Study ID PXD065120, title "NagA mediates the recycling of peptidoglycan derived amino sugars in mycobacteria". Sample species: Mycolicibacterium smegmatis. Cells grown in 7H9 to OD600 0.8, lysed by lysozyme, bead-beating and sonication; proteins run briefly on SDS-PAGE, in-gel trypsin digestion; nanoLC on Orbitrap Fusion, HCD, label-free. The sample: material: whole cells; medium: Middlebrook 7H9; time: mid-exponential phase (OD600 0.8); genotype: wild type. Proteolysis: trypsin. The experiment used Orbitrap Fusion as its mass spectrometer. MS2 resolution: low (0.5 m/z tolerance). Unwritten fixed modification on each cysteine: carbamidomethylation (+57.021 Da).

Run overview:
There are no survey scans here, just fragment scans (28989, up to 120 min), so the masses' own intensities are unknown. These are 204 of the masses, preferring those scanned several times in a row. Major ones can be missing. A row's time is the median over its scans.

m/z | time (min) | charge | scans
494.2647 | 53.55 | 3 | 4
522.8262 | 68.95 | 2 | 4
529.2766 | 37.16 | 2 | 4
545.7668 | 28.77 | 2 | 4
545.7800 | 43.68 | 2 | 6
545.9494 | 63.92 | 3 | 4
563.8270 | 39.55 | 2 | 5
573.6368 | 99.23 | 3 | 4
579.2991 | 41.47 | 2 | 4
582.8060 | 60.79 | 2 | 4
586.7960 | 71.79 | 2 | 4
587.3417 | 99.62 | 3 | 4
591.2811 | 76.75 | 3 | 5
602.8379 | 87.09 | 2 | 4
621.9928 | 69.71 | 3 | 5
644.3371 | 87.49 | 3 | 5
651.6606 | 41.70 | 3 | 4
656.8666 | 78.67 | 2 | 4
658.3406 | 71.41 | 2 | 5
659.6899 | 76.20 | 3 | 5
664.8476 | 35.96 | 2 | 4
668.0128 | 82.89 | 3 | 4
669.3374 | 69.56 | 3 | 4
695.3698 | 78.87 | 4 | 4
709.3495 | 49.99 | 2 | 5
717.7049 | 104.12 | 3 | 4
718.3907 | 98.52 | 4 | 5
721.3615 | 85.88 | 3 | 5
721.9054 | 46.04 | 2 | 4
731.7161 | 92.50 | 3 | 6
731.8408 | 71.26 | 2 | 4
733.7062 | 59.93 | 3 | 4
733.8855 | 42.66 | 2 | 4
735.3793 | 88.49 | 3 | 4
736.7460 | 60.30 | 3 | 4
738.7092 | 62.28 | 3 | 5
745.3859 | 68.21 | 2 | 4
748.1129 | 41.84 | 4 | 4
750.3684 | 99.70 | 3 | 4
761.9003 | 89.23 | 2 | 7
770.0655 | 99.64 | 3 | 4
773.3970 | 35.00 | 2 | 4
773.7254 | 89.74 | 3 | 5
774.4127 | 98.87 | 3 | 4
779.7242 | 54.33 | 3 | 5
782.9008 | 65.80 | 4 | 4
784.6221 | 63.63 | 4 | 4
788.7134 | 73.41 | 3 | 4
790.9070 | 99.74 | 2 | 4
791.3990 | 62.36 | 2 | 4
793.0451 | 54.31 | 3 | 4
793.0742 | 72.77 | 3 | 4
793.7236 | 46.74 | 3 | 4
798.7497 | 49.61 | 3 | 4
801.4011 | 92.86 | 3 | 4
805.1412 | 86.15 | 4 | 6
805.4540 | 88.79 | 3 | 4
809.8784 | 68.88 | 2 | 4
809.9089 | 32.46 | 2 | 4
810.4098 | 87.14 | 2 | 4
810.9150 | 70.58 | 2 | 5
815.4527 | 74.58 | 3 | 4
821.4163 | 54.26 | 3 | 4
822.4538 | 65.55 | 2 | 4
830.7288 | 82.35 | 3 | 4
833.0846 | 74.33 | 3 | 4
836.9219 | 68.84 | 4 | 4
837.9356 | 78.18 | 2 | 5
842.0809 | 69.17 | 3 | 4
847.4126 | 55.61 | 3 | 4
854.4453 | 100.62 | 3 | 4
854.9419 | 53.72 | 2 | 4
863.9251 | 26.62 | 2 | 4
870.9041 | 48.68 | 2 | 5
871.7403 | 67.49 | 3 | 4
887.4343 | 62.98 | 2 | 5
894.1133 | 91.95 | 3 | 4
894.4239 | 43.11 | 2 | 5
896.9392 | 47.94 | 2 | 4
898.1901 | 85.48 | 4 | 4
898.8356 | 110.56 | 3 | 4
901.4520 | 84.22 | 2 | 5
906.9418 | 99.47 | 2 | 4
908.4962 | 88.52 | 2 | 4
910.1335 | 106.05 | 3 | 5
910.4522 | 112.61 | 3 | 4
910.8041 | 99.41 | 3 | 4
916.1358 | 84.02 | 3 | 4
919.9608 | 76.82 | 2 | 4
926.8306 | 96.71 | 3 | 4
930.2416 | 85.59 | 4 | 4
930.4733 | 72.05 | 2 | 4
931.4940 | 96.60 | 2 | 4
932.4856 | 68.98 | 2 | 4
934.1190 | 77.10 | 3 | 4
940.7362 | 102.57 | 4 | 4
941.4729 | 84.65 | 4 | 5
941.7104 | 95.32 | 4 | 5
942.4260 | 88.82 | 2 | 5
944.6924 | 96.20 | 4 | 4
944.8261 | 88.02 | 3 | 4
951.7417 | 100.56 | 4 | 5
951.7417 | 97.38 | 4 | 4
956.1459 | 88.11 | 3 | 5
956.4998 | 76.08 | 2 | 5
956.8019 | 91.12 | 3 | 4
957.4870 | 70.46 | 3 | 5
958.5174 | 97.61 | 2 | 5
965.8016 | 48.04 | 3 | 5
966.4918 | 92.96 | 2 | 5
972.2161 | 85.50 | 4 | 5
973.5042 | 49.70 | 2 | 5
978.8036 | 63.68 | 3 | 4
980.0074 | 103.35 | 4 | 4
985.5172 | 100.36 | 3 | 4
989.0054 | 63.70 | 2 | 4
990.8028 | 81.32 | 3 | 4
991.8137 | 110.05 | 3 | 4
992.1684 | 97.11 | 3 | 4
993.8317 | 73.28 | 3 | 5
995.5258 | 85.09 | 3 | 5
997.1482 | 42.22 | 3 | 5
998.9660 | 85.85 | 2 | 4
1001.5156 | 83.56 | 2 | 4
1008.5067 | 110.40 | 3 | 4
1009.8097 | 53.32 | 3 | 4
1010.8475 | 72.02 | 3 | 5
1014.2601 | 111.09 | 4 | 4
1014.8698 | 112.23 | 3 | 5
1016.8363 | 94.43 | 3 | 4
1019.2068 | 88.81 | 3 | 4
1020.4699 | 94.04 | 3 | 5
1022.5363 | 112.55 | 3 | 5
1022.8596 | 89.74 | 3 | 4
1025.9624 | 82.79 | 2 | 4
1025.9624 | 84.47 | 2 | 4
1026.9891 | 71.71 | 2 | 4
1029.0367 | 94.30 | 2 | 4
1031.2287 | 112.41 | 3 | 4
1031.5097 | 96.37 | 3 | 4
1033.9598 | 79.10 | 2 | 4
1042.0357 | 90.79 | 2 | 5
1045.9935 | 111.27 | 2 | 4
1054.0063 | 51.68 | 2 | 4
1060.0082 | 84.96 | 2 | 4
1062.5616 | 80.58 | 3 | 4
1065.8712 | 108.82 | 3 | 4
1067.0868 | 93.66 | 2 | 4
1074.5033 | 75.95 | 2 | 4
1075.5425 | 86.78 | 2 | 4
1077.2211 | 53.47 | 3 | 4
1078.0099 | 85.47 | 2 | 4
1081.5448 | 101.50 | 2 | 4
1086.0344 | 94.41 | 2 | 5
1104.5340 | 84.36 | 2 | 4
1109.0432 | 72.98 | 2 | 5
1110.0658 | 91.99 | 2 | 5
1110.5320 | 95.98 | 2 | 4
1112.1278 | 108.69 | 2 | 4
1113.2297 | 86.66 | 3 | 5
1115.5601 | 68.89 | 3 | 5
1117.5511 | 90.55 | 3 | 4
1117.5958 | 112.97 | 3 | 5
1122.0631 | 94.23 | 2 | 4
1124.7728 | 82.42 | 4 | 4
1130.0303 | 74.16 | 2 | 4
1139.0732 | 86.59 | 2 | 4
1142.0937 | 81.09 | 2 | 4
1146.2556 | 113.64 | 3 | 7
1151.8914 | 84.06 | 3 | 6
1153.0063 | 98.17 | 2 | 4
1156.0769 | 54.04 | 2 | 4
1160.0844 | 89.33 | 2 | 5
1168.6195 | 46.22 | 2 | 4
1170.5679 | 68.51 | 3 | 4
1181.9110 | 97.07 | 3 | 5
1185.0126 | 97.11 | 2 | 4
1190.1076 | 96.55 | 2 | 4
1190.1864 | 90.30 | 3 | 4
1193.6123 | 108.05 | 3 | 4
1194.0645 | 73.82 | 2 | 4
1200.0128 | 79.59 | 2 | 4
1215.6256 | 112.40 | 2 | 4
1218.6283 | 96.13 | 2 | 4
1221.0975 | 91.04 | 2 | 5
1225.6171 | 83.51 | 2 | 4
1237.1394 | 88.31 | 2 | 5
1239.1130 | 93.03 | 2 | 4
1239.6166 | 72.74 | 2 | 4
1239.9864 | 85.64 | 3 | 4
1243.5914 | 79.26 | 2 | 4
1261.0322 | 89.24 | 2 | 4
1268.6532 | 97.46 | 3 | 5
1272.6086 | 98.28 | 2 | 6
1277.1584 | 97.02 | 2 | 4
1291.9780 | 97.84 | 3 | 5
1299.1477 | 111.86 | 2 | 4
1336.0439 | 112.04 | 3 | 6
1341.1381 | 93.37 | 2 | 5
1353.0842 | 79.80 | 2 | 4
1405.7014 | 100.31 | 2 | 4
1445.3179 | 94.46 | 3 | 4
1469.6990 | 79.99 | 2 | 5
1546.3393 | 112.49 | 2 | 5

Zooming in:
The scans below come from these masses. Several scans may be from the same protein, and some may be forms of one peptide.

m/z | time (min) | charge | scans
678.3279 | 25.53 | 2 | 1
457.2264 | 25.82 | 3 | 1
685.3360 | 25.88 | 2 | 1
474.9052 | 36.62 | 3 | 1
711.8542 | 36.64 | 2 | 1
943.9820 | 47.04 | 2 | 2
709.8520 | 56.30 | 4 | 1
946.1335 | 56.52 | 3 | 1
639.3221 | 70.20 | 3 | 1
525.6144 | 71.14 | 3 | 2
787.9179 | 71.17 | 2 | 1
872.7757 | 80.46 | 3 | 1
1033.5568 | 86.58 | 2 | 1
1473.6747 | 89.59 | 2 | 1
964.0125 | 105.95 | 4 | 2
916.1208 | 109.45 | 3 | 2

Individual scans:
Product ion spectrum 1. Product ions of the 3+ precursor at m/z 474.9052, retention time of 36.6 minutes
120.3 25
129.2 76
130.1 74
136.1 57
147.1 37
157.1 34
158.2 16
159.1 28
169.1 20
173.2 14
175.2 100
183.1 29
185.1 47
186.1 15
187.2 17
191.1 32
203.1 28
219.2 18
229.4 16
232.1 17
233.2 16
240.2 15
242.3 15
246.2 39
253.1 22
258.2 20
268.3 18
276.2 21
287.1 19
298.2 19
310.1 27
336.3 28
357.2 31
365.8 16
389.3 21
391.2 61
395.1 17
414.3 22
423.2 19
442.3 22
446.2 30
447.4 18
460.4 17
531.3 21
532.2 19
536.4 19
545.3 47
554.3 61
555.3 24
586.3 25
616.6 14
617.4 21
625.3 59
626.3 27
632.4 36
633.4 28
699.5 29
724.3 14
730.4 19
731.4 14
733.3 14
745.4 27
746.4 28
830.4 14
Peak assignments:
175.2 y1+ +R
391.2 y3+ +SE
554.3 y4+ +Y
625.3 y5+ +A
724.3 y6+ +V
414.3 b3+ +YLH
586.3 b5+ +DG
699.5 b6+ +I
157.1 y1-H2O+
287.1 y2-NH3+
136.1 Imm-Y
555.3 y4+ M+1
626.3 y5+ M+1
Peptide call: YLHDGIVAYSER - 99%
Protein: Aminotransferase class III (MSMEI_0766, I7G2D5)

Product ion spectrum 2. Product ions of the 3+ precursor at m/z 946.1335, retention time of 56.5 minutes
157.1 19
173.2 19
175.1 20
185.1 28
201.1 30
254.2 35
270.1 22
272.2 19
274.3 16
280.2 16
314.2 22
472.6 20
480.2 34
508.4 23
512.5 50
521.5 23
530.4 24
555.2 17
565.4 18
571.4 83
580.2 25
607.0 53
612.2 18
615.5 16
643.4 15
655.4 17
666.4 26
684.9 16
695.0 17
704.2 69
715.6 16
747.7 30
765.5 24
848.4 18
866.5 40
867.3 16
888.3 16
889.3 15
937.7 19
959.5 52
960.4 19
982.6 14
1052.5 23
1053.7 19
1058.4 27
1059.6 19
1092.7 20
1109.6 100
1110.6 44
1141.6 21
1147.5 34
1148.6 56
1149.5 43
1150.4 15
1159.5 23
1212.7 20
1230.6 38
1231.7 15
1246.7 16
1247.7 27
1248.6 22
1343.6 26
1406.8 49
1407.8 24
Peak assignments:
175.1 y1+ +R
274.3 y2+ +V
508.4 y4+ +PH
565.4 y5+ +G
666.4 y6+ +T
765.5 y7+ +V
866.5 y8+ +T
1052.5 y10+ +GE
1109.6 y11+ +G
655.4 y13++ +SI
1406.8 y14+ +P
704.2 y14++
747.7 y15++ +S
1147.5 y23++
959.5 b9+
480.2 b9++
1058.4 b10+ +V
1159.5 b11+ +T
580.2 b11++
1230.6 b12+ +A
1343.6 b13+ +I
157.1 y1-H2O+
1092.7 y11-NH3+
695.0 y14-H2O++
1141.6 b11-H2O+
888.3 b8+ or b27+++
960.4 b9+ M+1
1053.7 y10+ M+1
1059.6 b10+ M+1
1110.6 y11+ M+1
1231.7 b12+ M+1
1407.8 y14+ M+1
Peptide call: DAYHGNTEAVTAISPSIGGETVTGPHVR - 99%
Protein: Aminotransferase class III (MSMEI_0766, I7G2D5)

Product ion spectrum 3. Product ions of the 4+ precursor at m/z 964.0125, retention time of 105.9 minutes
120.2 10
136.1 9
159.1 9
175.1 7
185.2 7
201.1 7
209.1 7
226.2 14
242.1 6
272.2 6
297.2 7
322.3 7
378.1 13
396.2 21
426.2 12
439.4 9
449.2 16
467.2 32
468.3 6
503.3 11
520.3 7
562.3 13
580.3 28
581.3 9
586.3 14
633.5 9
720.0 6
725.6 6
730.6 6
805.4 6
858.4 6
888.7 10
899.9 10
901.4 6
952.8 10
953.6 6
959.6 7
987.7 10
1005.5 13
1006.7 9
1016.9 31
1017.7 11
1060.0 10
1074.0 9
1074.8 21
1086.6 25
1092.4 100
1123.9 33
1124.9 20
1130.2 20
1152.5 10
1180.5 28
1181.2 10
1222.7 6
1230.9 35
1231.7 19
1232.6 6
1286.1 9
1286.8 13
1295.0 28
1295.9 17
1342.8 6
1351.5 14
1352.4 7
Peak assignments:
175.1 y1+ +R
272.2 y2+ +P
520.3 y4+ +FT
952.8 y16++
1016.9 y17++ +K
1074.0 y18++ +D
1123.9 y19++ +V
1180.5 y20++ +L
1230.9 y21++ +T
1295.0 y22++ +Q
1351.5 y23++ +L
901.4 y23+++
1092.4 y29+++
396.2 b3+ +EEH
467.2 b4+ +A
580.3 b5+ +L
805.4 b8+ +PGA
1005.5 b10+ +AE
1152.5 b11+ +F
378.1 b3-H2O+
449.2 b4-H2O+
562.3 b5-H2O+
858.4 b9-H2O+
503.3 b10++ or y4-NH3+
633.5 y5+ or b12++
959.6 precursor-H2O++++
120.2 Imm-F
468.3 b4+ M+1
581.3 b5+ M+1
Peptide call: EEHALPGAAEFLQTLVDKERPFLVLTNNSIFTPR - 99%
Protein: HAD-superfamily protein hydrolase, subfamily protein IIA (MSMEG_2451, A0QV53)

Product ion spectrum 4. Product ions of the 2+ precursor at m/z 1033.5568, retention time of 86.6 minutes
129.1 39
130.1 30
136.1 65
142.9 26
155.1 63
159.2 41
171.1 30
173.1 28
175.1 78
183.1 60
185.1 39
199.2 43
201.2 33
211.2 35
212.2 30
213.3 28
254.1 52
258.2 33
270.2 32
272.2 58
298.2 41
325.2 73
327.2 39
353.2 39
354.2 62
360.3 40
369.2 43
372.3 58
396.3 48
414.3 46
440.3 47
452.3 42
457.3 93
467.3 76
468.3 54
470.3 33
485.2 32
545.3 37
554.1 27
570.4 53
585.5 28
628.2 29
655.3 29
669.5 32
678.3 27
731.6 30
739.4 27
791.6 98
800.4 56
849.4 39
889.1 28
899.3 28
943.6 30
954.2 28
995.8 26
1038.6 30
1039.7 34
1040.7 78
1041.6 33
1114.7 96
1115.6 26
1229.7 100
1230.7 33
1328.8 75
Peak assignments:
175.1 y1+ +R
272.2 y2+ +P
457.3 y4+ +QG
570.4 y5+ +I
669.5 y6+ +V
1114.7 y11+
1229.7 y12+ +D
1328.8 y13+ +V
791.6 y16++ +PGV
372.3 b5+
485.2 b6+ +L
467.3 b6-H2O+
1115.6 y11+ M+1
1230.7 y12+ M+1
Peptide call: AAATGLPGVVDGGTMVVIQGPR - 98%
Protein: S-methyl-5'-thioadenosine phosphorylase (mtnP, A0QR54)

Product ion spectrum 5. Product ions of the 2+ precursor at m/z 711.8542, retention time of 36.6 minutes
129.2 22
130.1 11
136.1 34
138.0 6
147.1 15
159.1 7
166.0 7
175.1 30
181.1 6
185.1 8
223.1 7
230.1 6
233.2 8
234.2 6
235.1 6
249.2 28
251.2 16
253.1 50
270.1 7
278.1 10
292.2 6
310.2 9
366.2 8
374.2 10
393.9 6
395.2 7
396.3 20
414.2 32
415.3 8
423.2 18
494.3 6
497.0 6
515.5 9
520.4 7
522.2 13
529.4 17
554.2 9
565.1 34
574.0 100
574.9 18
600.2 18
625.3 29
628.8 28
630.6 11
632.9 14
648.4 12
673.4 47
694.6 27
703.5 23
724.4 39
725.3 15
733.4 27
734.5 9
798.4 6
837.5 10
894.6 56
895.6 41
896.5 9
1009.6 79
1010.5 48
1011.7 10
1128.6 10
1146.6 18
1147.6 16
The same neutral mass as scan 1, in a different charge state and at about the same time. Shared peaks include that scan's b3+, y1+, y4+, y5+ and y6+.
Peak assignments:
175.1 y1+ +R
554.2 y4+ +YSE
625.3 y5+ +A
724.4 y6+ +V
837.5 y7+ +I
894.6 y8+ +G
1009.6 y9+ +D
1146.6 y10+ +H
574.0 y10++
630.6 y11++ +L
414.2 b3+ +YLH
529.4 b4+ +D
798.4 b7+ +GIV
374.2 y3-NH3+
1128.6 y10-H2O+
396.3 b3-H2O+
249.2 a2+
415.3 b3+ M+1
725.3 y6+ M+1
895.6 y8+ M+1
1010.5 y9+ M+1
1147.6 y10+ M+1
Peptide call: YLHDGIVAYSER - 99%
Protein: Aminotransferase class III (MSMEI_0766, I7G2D5)

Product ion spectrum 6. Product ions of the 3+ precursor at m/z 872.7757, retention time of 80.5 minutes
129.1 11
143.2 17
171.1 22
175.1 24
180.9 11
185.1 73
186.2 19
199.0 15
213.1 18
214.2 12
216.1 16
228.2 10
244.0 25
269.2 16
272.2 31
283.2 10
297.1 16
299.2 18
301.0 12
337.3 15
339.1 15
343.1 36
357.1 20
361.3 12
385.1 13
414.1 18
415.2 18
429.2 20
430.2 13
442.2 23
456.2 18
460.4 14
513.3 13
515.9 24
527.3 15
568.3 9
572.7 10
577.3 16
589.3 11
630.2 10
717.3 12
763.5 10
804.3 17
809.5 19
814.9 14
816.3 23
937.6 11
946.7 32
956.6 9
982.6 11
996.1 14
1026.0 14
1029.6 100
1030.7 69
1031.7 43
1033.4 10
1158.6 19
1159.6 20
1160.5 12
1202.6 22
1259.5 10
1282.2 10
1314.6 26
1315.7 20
Peak assignments:
175.1 y1+ +R
361.3 y2+ +W
460.4 y3+ +V
717.3 y5+ +EQ
804.3 y6+ +S
1029.6 y8+ +PQ
1158.6 y9+ +E
1314.6 y11+ +GV
814.9 y14++ +GKE
763.5 y21+++
213.1 b2+ +VL
385.1 b4+ +DG
456.2 b5+ +A
343.1 y2-H2O+
442.2 y3-H2O+
185.1 a2+
527.3 a6+
1030.7 y8+ M+1
1315.7 y11+ M+1
Peptide call: VLDGAVAVFDGKEGVEPQSEQVWR selected as M+1 - 90%

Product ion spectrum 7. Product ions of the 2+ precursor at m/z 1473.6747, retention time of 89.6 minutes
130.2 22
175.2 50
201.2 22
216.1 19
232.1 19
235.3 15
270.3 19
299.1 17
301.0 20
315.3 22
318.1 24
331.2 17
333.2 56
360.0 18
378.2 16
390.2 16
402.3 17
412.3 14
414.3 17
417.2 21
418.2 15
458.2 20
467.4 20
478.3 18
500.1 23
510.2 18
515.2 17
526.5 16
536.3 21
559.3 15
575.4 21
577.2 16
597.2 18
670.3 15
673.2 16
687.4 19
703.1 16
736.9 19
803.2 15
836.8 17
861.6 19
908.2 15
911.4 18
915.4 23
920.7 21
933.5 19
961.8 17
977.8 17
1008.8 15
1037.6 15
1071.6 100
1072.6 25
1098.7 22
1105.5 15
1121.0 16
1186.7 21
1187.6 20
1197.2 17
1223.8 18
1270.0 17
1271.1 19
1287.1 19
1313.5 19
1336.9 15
Peak assignments:
175.2 y1+ +R
333.2 y3+ +SA
559.3 y5+ +LI
687.4 y6+ +Q
1071.6 y10+
1186.7 y11+ +D
235.3 b2+ +FS
315.3 y3-H2O+
331.2 b3-H2O+
575.4 b5-H2O+
1072.6 y10+ M+1
Peptide call: FSNIMDSNSYTGDQSIDPGTEQLISAR - 90%
Protein: Aminotransferase class III (MSMEI_0766, I7G2D5)

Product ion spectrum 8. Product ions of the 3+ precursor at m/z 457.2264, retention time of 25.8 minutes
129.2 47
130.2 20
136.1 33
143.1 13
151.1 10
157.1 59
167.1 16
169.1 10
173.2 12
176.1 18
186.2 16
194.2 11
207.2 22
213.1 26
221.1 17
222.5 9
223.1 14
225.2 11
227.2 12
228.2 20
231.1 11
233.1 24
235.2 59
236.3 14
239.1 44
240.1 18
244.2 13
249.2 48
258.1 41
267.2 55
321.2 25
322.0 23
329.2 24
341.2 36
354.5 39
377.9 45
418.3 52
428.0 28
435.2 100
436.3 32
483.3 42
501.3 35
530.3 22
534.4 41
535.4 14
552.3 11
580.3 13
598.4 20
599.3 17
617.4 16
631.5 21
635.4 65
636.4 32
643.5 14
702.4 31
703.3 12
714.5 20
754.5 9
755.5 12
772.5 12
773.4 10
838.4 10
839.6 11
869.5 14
Peak assignments:
534.4 y4+
635.4 y5+ +T
772.5 y6+ +H
869.5 y7+ +P
552.3 y9++ +FS
267.2 b2+ +HE
501.3 b4+ +FS
157.1 y1-H2O+
321.2 y2-NH3+
249.2 b2-H2O+
483.3 b4-H2O+
580.3 b5-H2O+
239.1 a2+
435.2 y3+ or y7++
598.4 b5+ or b10++
136.1 Imm-Y
535.4 y4+ M+1
636.4 y5+ M+1
Peptide call: HEFSPHTVPYR - 99%
Protein: S-methyl-5'-thioadenosine phosphorylase (mtnP, A0QR54)

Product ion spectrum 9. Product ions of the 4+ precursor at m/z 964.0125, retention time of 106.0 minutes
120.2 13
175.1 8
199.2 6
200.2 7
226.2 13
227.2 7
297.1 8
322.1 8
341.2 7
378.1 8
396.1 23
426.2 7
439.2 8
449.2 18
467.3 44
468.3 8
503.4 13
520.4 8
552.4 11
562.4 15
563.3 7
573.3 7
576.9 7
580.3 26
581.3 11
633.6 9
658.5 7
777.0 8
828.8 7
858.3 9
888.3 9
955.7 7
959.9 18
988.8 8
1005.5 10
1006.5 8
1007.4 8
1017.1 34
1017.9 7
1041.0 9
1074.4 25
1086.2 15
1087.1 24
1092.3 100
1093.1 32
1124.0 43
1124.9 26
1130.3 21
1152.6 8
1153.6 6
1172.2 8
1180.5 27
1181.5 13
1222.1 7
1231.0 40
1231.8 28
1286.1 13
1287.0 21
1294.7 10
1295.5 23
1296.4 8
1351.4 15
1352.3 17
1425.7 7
Same precursor as scan 3 and at about the same time. Shared peaks include scan 3's y1+, y4+, y19++, y20++, y21++, y22++, y23++ and y29+++.
Peak assignments:
175.1 y1+ +R
520.4 y4+ +FTP
888.3 y15++
1124.0 y19++
1180.5 y20++ +L
1231.0 y21++ +T
1294.7 y22++ +Q
1351.4 y23++ +L
1041.0 y27+++
1092.3 y29+++ +PG
396.1 b3+ +EEH
467.3 b4+ +A
580.3 b5+ +L
1005.5 b10+
503.4 b10++
1152.6 b11+ +F
576.9 b11++
378.1 b3-H2O+
449.2 b4-H2O+
562.4 b5-H2O+
552.4 a5+
439.2 a4+ or b9++
633.6 y5+ or b12++
1007.4 b27+++ or y17-H2O++
1017.1 y17++ or y26+++
1074.4 y18++ or b29+++
120.2 Imm-F
468.3 b4+ M+1
563.3 b5-H2O+ M+1
581.3 b5+ M+1
1006.5 b10+ M+1
1153.6 b11+ M+1
Peptide call: EEHALPGAAEFLQTLVDKERPFLVLTNNSIFTPR - 99%
Protein: HAD-superfamily protein hydrolase, subfamily protein IIA (MSMEG_2451, A0QV53)

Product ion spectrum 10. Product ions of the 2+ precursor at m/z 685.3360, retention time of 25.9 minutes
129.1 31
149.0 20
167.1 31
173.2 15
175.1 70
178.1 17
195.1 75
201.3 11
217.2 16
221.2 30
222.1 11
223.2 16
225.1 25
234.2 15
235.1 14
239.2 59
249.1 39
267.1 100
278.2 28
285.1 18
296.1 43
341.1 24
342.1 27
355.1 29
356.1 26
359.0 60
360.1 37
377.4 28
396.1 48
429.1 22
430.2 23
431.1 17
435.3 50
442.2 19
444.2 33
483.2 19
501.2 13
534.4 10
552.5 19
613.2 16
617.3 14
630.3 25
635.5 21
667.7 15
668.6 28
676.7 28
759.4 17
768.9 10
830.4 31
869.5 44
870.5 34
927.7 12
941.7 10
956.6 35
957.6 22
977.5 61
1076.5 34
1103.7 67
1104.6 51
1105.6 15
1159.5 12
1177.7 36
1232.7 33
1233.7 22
Same neutral mass as scan 8, in a different charge state and at about the same time. Recurring here: that scan's b2+, b4+, y4+, y5+, y7+ and y9++.
Peak assignments:
175.1 y1+ +R
435.3 y3+ +PY
534.4 y4+ +V
635.5 y5+ +T
869.5 y7+ +PH
956.6 y8+ +S
1103.7 y9+ +F
552.5 y9++
1232.7 y10+ +E
267.1 b2+ +HE
501.2 b4+ +FS
249.1 b2-H2O+
396.1 b3-H2O+
483.2 b4-H2O+
1177.7 b10-H2O+
239.2 a2+
676.7 precursor-H2O++
957.6 y8+ M+1
1104.6 y9+ M+1
1233.7 y10+ M+1
Peptide call: HEFSPHTVPYR - 99%
Protein: S-methyl-5'-thioadenosine phosphorylase (mtnP, A0QR54)

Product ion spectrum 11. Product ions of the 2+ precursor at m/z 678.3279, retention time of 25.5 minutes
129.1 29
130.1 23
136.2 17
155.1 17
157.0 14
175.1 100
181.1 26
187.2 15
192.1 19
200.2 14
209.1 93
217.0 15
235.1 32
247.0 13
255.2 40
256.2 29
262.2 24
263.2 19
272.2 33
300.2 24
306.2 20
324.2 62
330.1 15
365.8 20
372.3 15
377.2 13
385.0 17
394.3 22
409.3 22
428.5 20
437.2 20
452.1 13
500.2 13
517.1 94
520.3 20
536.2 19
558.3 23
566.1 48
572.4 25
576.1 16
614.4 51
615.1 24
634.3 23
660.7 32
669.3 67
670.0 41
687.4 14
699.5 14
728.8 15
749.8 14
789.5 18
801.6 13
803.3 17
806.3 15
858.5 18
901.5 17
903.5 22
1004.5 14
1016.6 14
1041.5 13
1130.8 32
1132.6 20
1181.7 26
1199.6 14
Peak assignments:
175.1 y1+ +R
517.1 y8++
209.1 b2+ +AH
324.2 b3+ +D
437.2 b4+ +L
536.2 b5+ +V
1181.7 b10+
272.2 y2-H2O+
901.5 y7-H2O+
306.2 b3-H2O+
181.1 a2+
409.3 a4+
669.3 precursor-H2O++
Peptide call: AHDLVNEMRDR - 98%
Protein: Aminotransferase class III (MSMEI_0766, I7G2D5)

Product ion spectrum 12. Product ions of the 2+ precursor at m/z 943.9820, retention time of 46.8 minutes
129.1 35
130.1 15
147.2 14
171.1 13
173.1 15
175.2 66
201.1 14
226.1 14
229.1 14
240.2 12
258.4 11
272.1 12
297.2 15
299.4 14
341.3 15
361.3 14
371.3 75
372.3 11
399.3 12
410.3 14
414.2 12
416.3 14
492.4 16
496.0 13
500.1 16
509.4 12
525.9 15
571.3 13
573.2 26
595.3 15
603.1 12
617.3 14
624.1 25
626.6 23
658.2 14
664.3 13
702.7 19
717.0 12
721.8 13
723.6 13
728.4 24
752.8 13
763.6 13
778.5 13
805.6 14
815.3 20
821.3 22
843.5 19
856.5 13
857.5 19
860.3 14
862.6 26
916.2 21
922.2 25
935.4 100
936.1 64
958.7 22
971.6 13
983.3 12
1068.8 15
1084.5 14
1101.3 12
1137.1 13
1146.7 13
Peak assignments:
175.2 y1+ +R
573.2 y5+
1146.7 y10+
371.3 b3+ +RVD
500.1 b4+ +E
971.6 b8+
1084.5 b9+ +L
229.1 y2-NH3+
595.3 b5-H2O+
129.1 a1+
935.4 precursor-H2O++
372.3 b3+ M+1
Peptide call: RVDELQTELTEAQQAR - 99%
Protein: Uncharacterized protein (MSMEG_4306, A0R095)

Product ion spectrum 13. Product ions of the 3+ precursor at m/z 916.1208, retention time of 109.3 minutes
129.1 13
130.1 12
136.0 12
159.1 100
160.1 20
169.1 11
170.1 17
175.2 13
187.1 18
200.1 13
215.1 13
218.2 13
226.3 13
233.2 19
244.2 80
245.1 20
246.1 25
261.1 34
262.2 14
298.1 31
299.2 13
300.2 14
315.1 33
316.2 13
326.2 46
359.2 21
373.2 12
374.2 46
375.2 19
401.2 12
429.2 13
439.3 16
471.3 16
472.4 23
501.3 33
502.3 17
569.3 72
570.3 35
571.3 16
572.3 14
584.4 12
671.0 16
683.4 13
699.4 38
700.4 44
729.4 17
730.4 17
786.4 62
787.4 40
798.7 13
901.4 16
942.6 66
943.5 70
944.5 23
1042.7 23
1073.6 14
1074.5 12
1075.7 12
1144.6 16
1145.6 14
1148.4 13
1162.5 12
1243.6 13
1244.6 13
Peak assignments:
175.2 y1+ +R
501.3 y4+ +PQT
729.4 y6+ +PM
786.4 y7+ +G
901.4 y8+ +D
1073.6 y10+ +AT
1144.6 y11+ +A
1243.6 y12+ +V
246.1 b2+ +NM
359.2 b3+ +I
218.2 a2+
1074.5 y10+ M+1
1145.6 y11+ M+1
1244.6 y12+ M+1
Peptide call: NMITGAAQM(+15.99)DGAILVVAATDGPMPQTR selected as M+1 - 90%
Protein: Elongation factor Tu (tuf, A0QS98)

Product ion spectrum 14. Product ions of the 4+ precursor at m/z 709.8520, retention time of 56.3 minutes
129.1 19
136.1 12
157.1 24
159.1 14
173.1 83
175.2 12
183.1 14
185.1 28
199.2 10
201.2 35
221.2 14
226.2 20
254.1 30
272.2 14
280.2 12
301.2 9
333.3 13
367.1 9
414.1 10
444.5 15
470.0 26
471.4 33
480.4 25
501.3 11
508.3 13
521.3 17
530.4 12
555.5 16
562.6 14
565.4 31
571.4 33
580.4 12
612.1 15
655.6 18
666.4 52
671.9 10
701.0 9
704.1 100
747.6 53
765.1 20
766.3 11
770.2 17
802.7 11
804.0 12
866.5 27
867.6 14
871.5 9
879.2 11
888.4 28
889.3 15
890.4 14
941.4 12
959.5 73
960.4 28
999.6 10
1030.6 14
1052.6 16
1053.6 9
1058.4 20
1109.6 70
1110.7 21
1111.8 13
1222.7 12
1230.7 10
The same neutral mass as scan 2, at another charge and at about the same time. Recurring here: scan 2's y4+, y5+, y6+, y8+, y10+, y11+, y14++ and y15++.
Peak assignments:
175.2 y1+ +R
508.3 y4+ +PHV
565.4 y5+ +G
666.4 y6+ +T
866.5 y8+ +TV
1052.6 y10+ +GE
1109.6 y11+ +G
555.5 y11++
1222.7 y12+ +I
612.1 y12++
704.1 y14++ +PS
470.0 y14+++
747.6 y15++ +S
804.0 y16++ +I
888.4 b8+
959.5 b9+ +A
480.4 b9++
1058.4 b10+ +V
580.4 b11++ +T
1230.7 b12+ +A
157.1 y1-H2O+
941.4 b9-H2O+
159.1 a2+
1030.6 y21-H2O++ or a10+
136.1 Imm-Y
867.6 y8+ M+1
889.3 b8+ M+1
960.4 b9+ M+1
1053.6 y10+ M+1
1110.7 y11+ M+1
Peptide call: DAYHGNTEAVTAISPSIGGETVTGPHVR - 99%
Protein: Aminotransferase class III (MSMEI_0766, I7G2D5)

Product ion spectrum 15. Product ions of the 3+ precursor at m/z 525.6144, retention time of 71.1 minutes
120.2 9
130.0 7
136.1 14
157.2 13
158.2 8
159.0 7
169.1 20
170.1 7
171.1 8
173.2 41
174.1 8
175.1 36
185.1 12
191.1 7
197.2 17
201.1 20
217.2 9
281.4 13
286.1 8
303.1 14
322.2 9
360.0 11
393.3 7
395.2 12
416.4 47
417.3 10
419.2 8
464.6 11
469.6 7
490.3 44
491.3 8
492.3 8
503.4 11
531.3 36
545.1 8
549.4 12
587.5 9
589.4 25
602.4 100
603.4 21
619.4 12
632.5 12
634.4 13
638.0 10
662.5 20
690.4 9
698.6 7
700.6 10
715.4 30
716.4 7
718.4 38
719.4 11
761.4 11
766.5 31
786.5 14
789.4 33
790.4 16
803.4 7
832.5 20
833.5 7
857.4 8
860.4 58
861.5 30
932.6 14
Peak assignments:
175.1 y1+ +R
303.1 y2+ +Q
416.4 y3+ +L
531.3 y4+ +D
602.4 y5+ +A
715.4 y6+ +I
786.5 y7+ +A
857.4 y8+ +A
490.3 b4+
589.4 b5+ +V
718.4 b6+ +E
789.4 b7+ +A
395.2 b7++
860.4 b8+ +A
157.2 y1-H2O+
698.6 y6-NH3+
690.4 a6+
120.2 Imm-F
417.3 y3+ M+1
491.3 b4+ M+1
603.4 y5+ M+1
716.4 y6+ M+1
719.4 b6+ M+1
790.4 b7+ M+1
861.5 b8+ M+1
Peptide call: FRADVEAAIADLQR - 99%
Protein: Aminotransferase class III (MSMEI_0766, I7G2D5)

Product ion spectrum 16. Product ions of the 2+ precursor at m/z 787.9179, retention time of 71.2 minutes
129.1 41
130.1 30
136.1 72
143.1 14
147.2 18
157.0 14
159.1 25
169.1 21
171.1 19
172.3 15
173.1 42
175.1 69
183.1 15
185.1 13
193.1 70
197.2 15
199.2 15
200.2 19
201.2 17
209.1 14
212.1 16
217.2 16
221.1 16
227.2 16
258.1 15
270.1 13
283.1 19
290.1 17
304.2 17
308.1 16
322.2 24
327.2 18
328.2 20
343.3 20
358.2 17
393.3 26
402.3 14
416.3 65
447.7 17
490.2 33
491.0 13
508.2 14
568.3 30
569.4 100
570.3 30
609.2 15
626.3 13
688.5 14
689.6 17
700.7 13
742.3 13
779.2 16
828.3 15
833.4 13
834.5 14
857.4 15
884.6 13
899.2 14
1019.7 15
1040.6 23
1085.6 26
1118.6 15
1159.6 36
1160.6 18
The same neutral mass as scan 15, in a different charge state and at about the same time. The peaks in common include that scan's b4+, y1+, y3+ and y8+.
Peak assignments:
175.1 y1+ +R
416.3 y3+ +LQ
857.4 y8+
1085.6 y10+ +VE
304.2 b2+ +FR
490.2 b4+ +AD
1159.6 b11+
157.0 y1-H2O+
358.2 b3-NH3+
779.2 precursor-H2O++
1160.6 b11+ M+1
Peptide call: FRADVEAAIADLQR - 90%
Protein: Aminotransferase class III (MSMEI_0766, I7G2D5)

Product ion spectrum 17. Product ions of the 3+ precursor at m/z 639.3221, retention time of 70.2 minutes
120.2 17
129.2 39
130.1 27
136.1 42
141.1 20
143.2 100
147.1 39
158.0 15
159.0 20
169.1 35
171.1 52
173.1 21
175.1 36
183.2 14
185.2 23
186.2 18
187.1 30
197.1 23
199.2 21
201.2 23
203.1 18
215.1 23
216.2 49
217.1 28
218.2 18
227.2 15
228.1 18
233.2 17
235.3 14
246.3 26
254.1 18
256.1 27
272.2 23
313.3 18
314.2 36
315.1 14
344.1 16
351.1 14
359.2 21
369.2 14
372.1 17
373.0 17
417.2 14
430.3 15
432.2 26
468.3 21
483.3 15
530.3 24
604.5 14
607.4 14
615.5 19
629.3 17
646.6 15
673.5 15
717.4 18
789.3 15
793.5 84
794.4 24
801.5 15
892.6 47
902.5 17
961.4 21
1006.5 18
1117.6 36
Peak assignments:
175.1 y1+ +R
468.3 y4+ +HGV
801.5 y7+ +GFE
961.4 y8+ +C
1117.6 y10+ +GV
201.2 b2+ +IS
216.2 b4++ +MV
313.3 y3-H2O+
173.1 a2+
314.2 b3-H2O+ or y3-NH3+
120.2 Imm-F
Peptide call: ISMVPASIGVCGFEHGVR - 99%
Protein: Phosphoglycerate mutase family protein (MSMEG_1926, A0QTQ4)

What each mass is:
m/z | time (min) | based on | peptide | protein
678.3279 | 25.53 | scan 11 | AHDLVNEMRDR | Aminotransferase class III (I7G2D5)
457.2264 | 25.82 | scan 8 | HEFSPHTVPYR | mtnP
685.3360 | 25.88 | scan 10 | HEFSPHTVPYR | mtnP
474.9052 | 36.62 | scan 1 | YLHDGIVAYSER | Aminotransferase class III (I7G2D5)
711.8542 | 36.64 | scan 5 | YLHDGIVAYSER | Aminotransferase class III (I7G2D5)
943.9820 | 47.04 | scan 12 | RVDELQTELTEAQQAR | Uncharacterized protein (A0R095)
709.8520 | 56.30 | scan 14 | DAYHGNTEAVTAISPSIGGETVTGPHVR | Aminotransferase class III (I7G2D5)
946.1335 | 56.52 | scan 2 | DAYHGNTEAVTAISPSIGGETVTGPHVR | Aminotransferase class III (I7G2D5)
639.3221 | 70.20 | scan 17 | ISMVPASIGVCGFEHGVR | Phosphoglycerate mutase family protein (A0QTQ4)
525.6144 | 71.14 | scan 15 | FRADVEAAIADLQR | Aminotransferase class III (I7G2D5)
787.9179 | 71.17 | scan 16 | FRADVEAAIADLQR | Aminotransferase class III (I7G2D5)
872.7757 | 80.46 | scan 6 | VLDGAVAVFDGKEGVEPQSEQVWR selected as M+1 | -
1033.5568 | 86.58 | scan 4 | AAATGLPGVVDGGTMVVIQGPR | mtnP
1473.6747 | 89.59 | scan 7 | FSNIMDSNSYTGDQSIDPGTEQLISAR | Aminotransferase class III (I7G2D5)
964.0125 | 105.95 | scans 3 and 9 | EEHALPGAAEFLQTLVDKERPFLVLTNNSIFTPR | HAD-superfamily protein hydrolase, subfamily protein IIA (A0QV53)
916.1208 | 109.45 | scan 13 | NMITGAAQM(+15.99)DGAILVVAATDGPMPQTR selected as M+1 | tuf

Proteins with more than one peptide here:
- Scans 1, 2, 5, 7, 11, 14, 15 and 16: 5 peptides of Aminotransferase class III (MSMEI_0766, I7G2D5). These scans cover residues 3-29, 97-108, 151-178, 196-209 and 388-398 of its 440 residues.
- Scans 4, 8 and 10: 2 peptides of S-methyl-5'-thioadenosine phosphorylase (mtnP, A0QR54). These scans cover residues 55-65 and 134-155 of its 259 residues.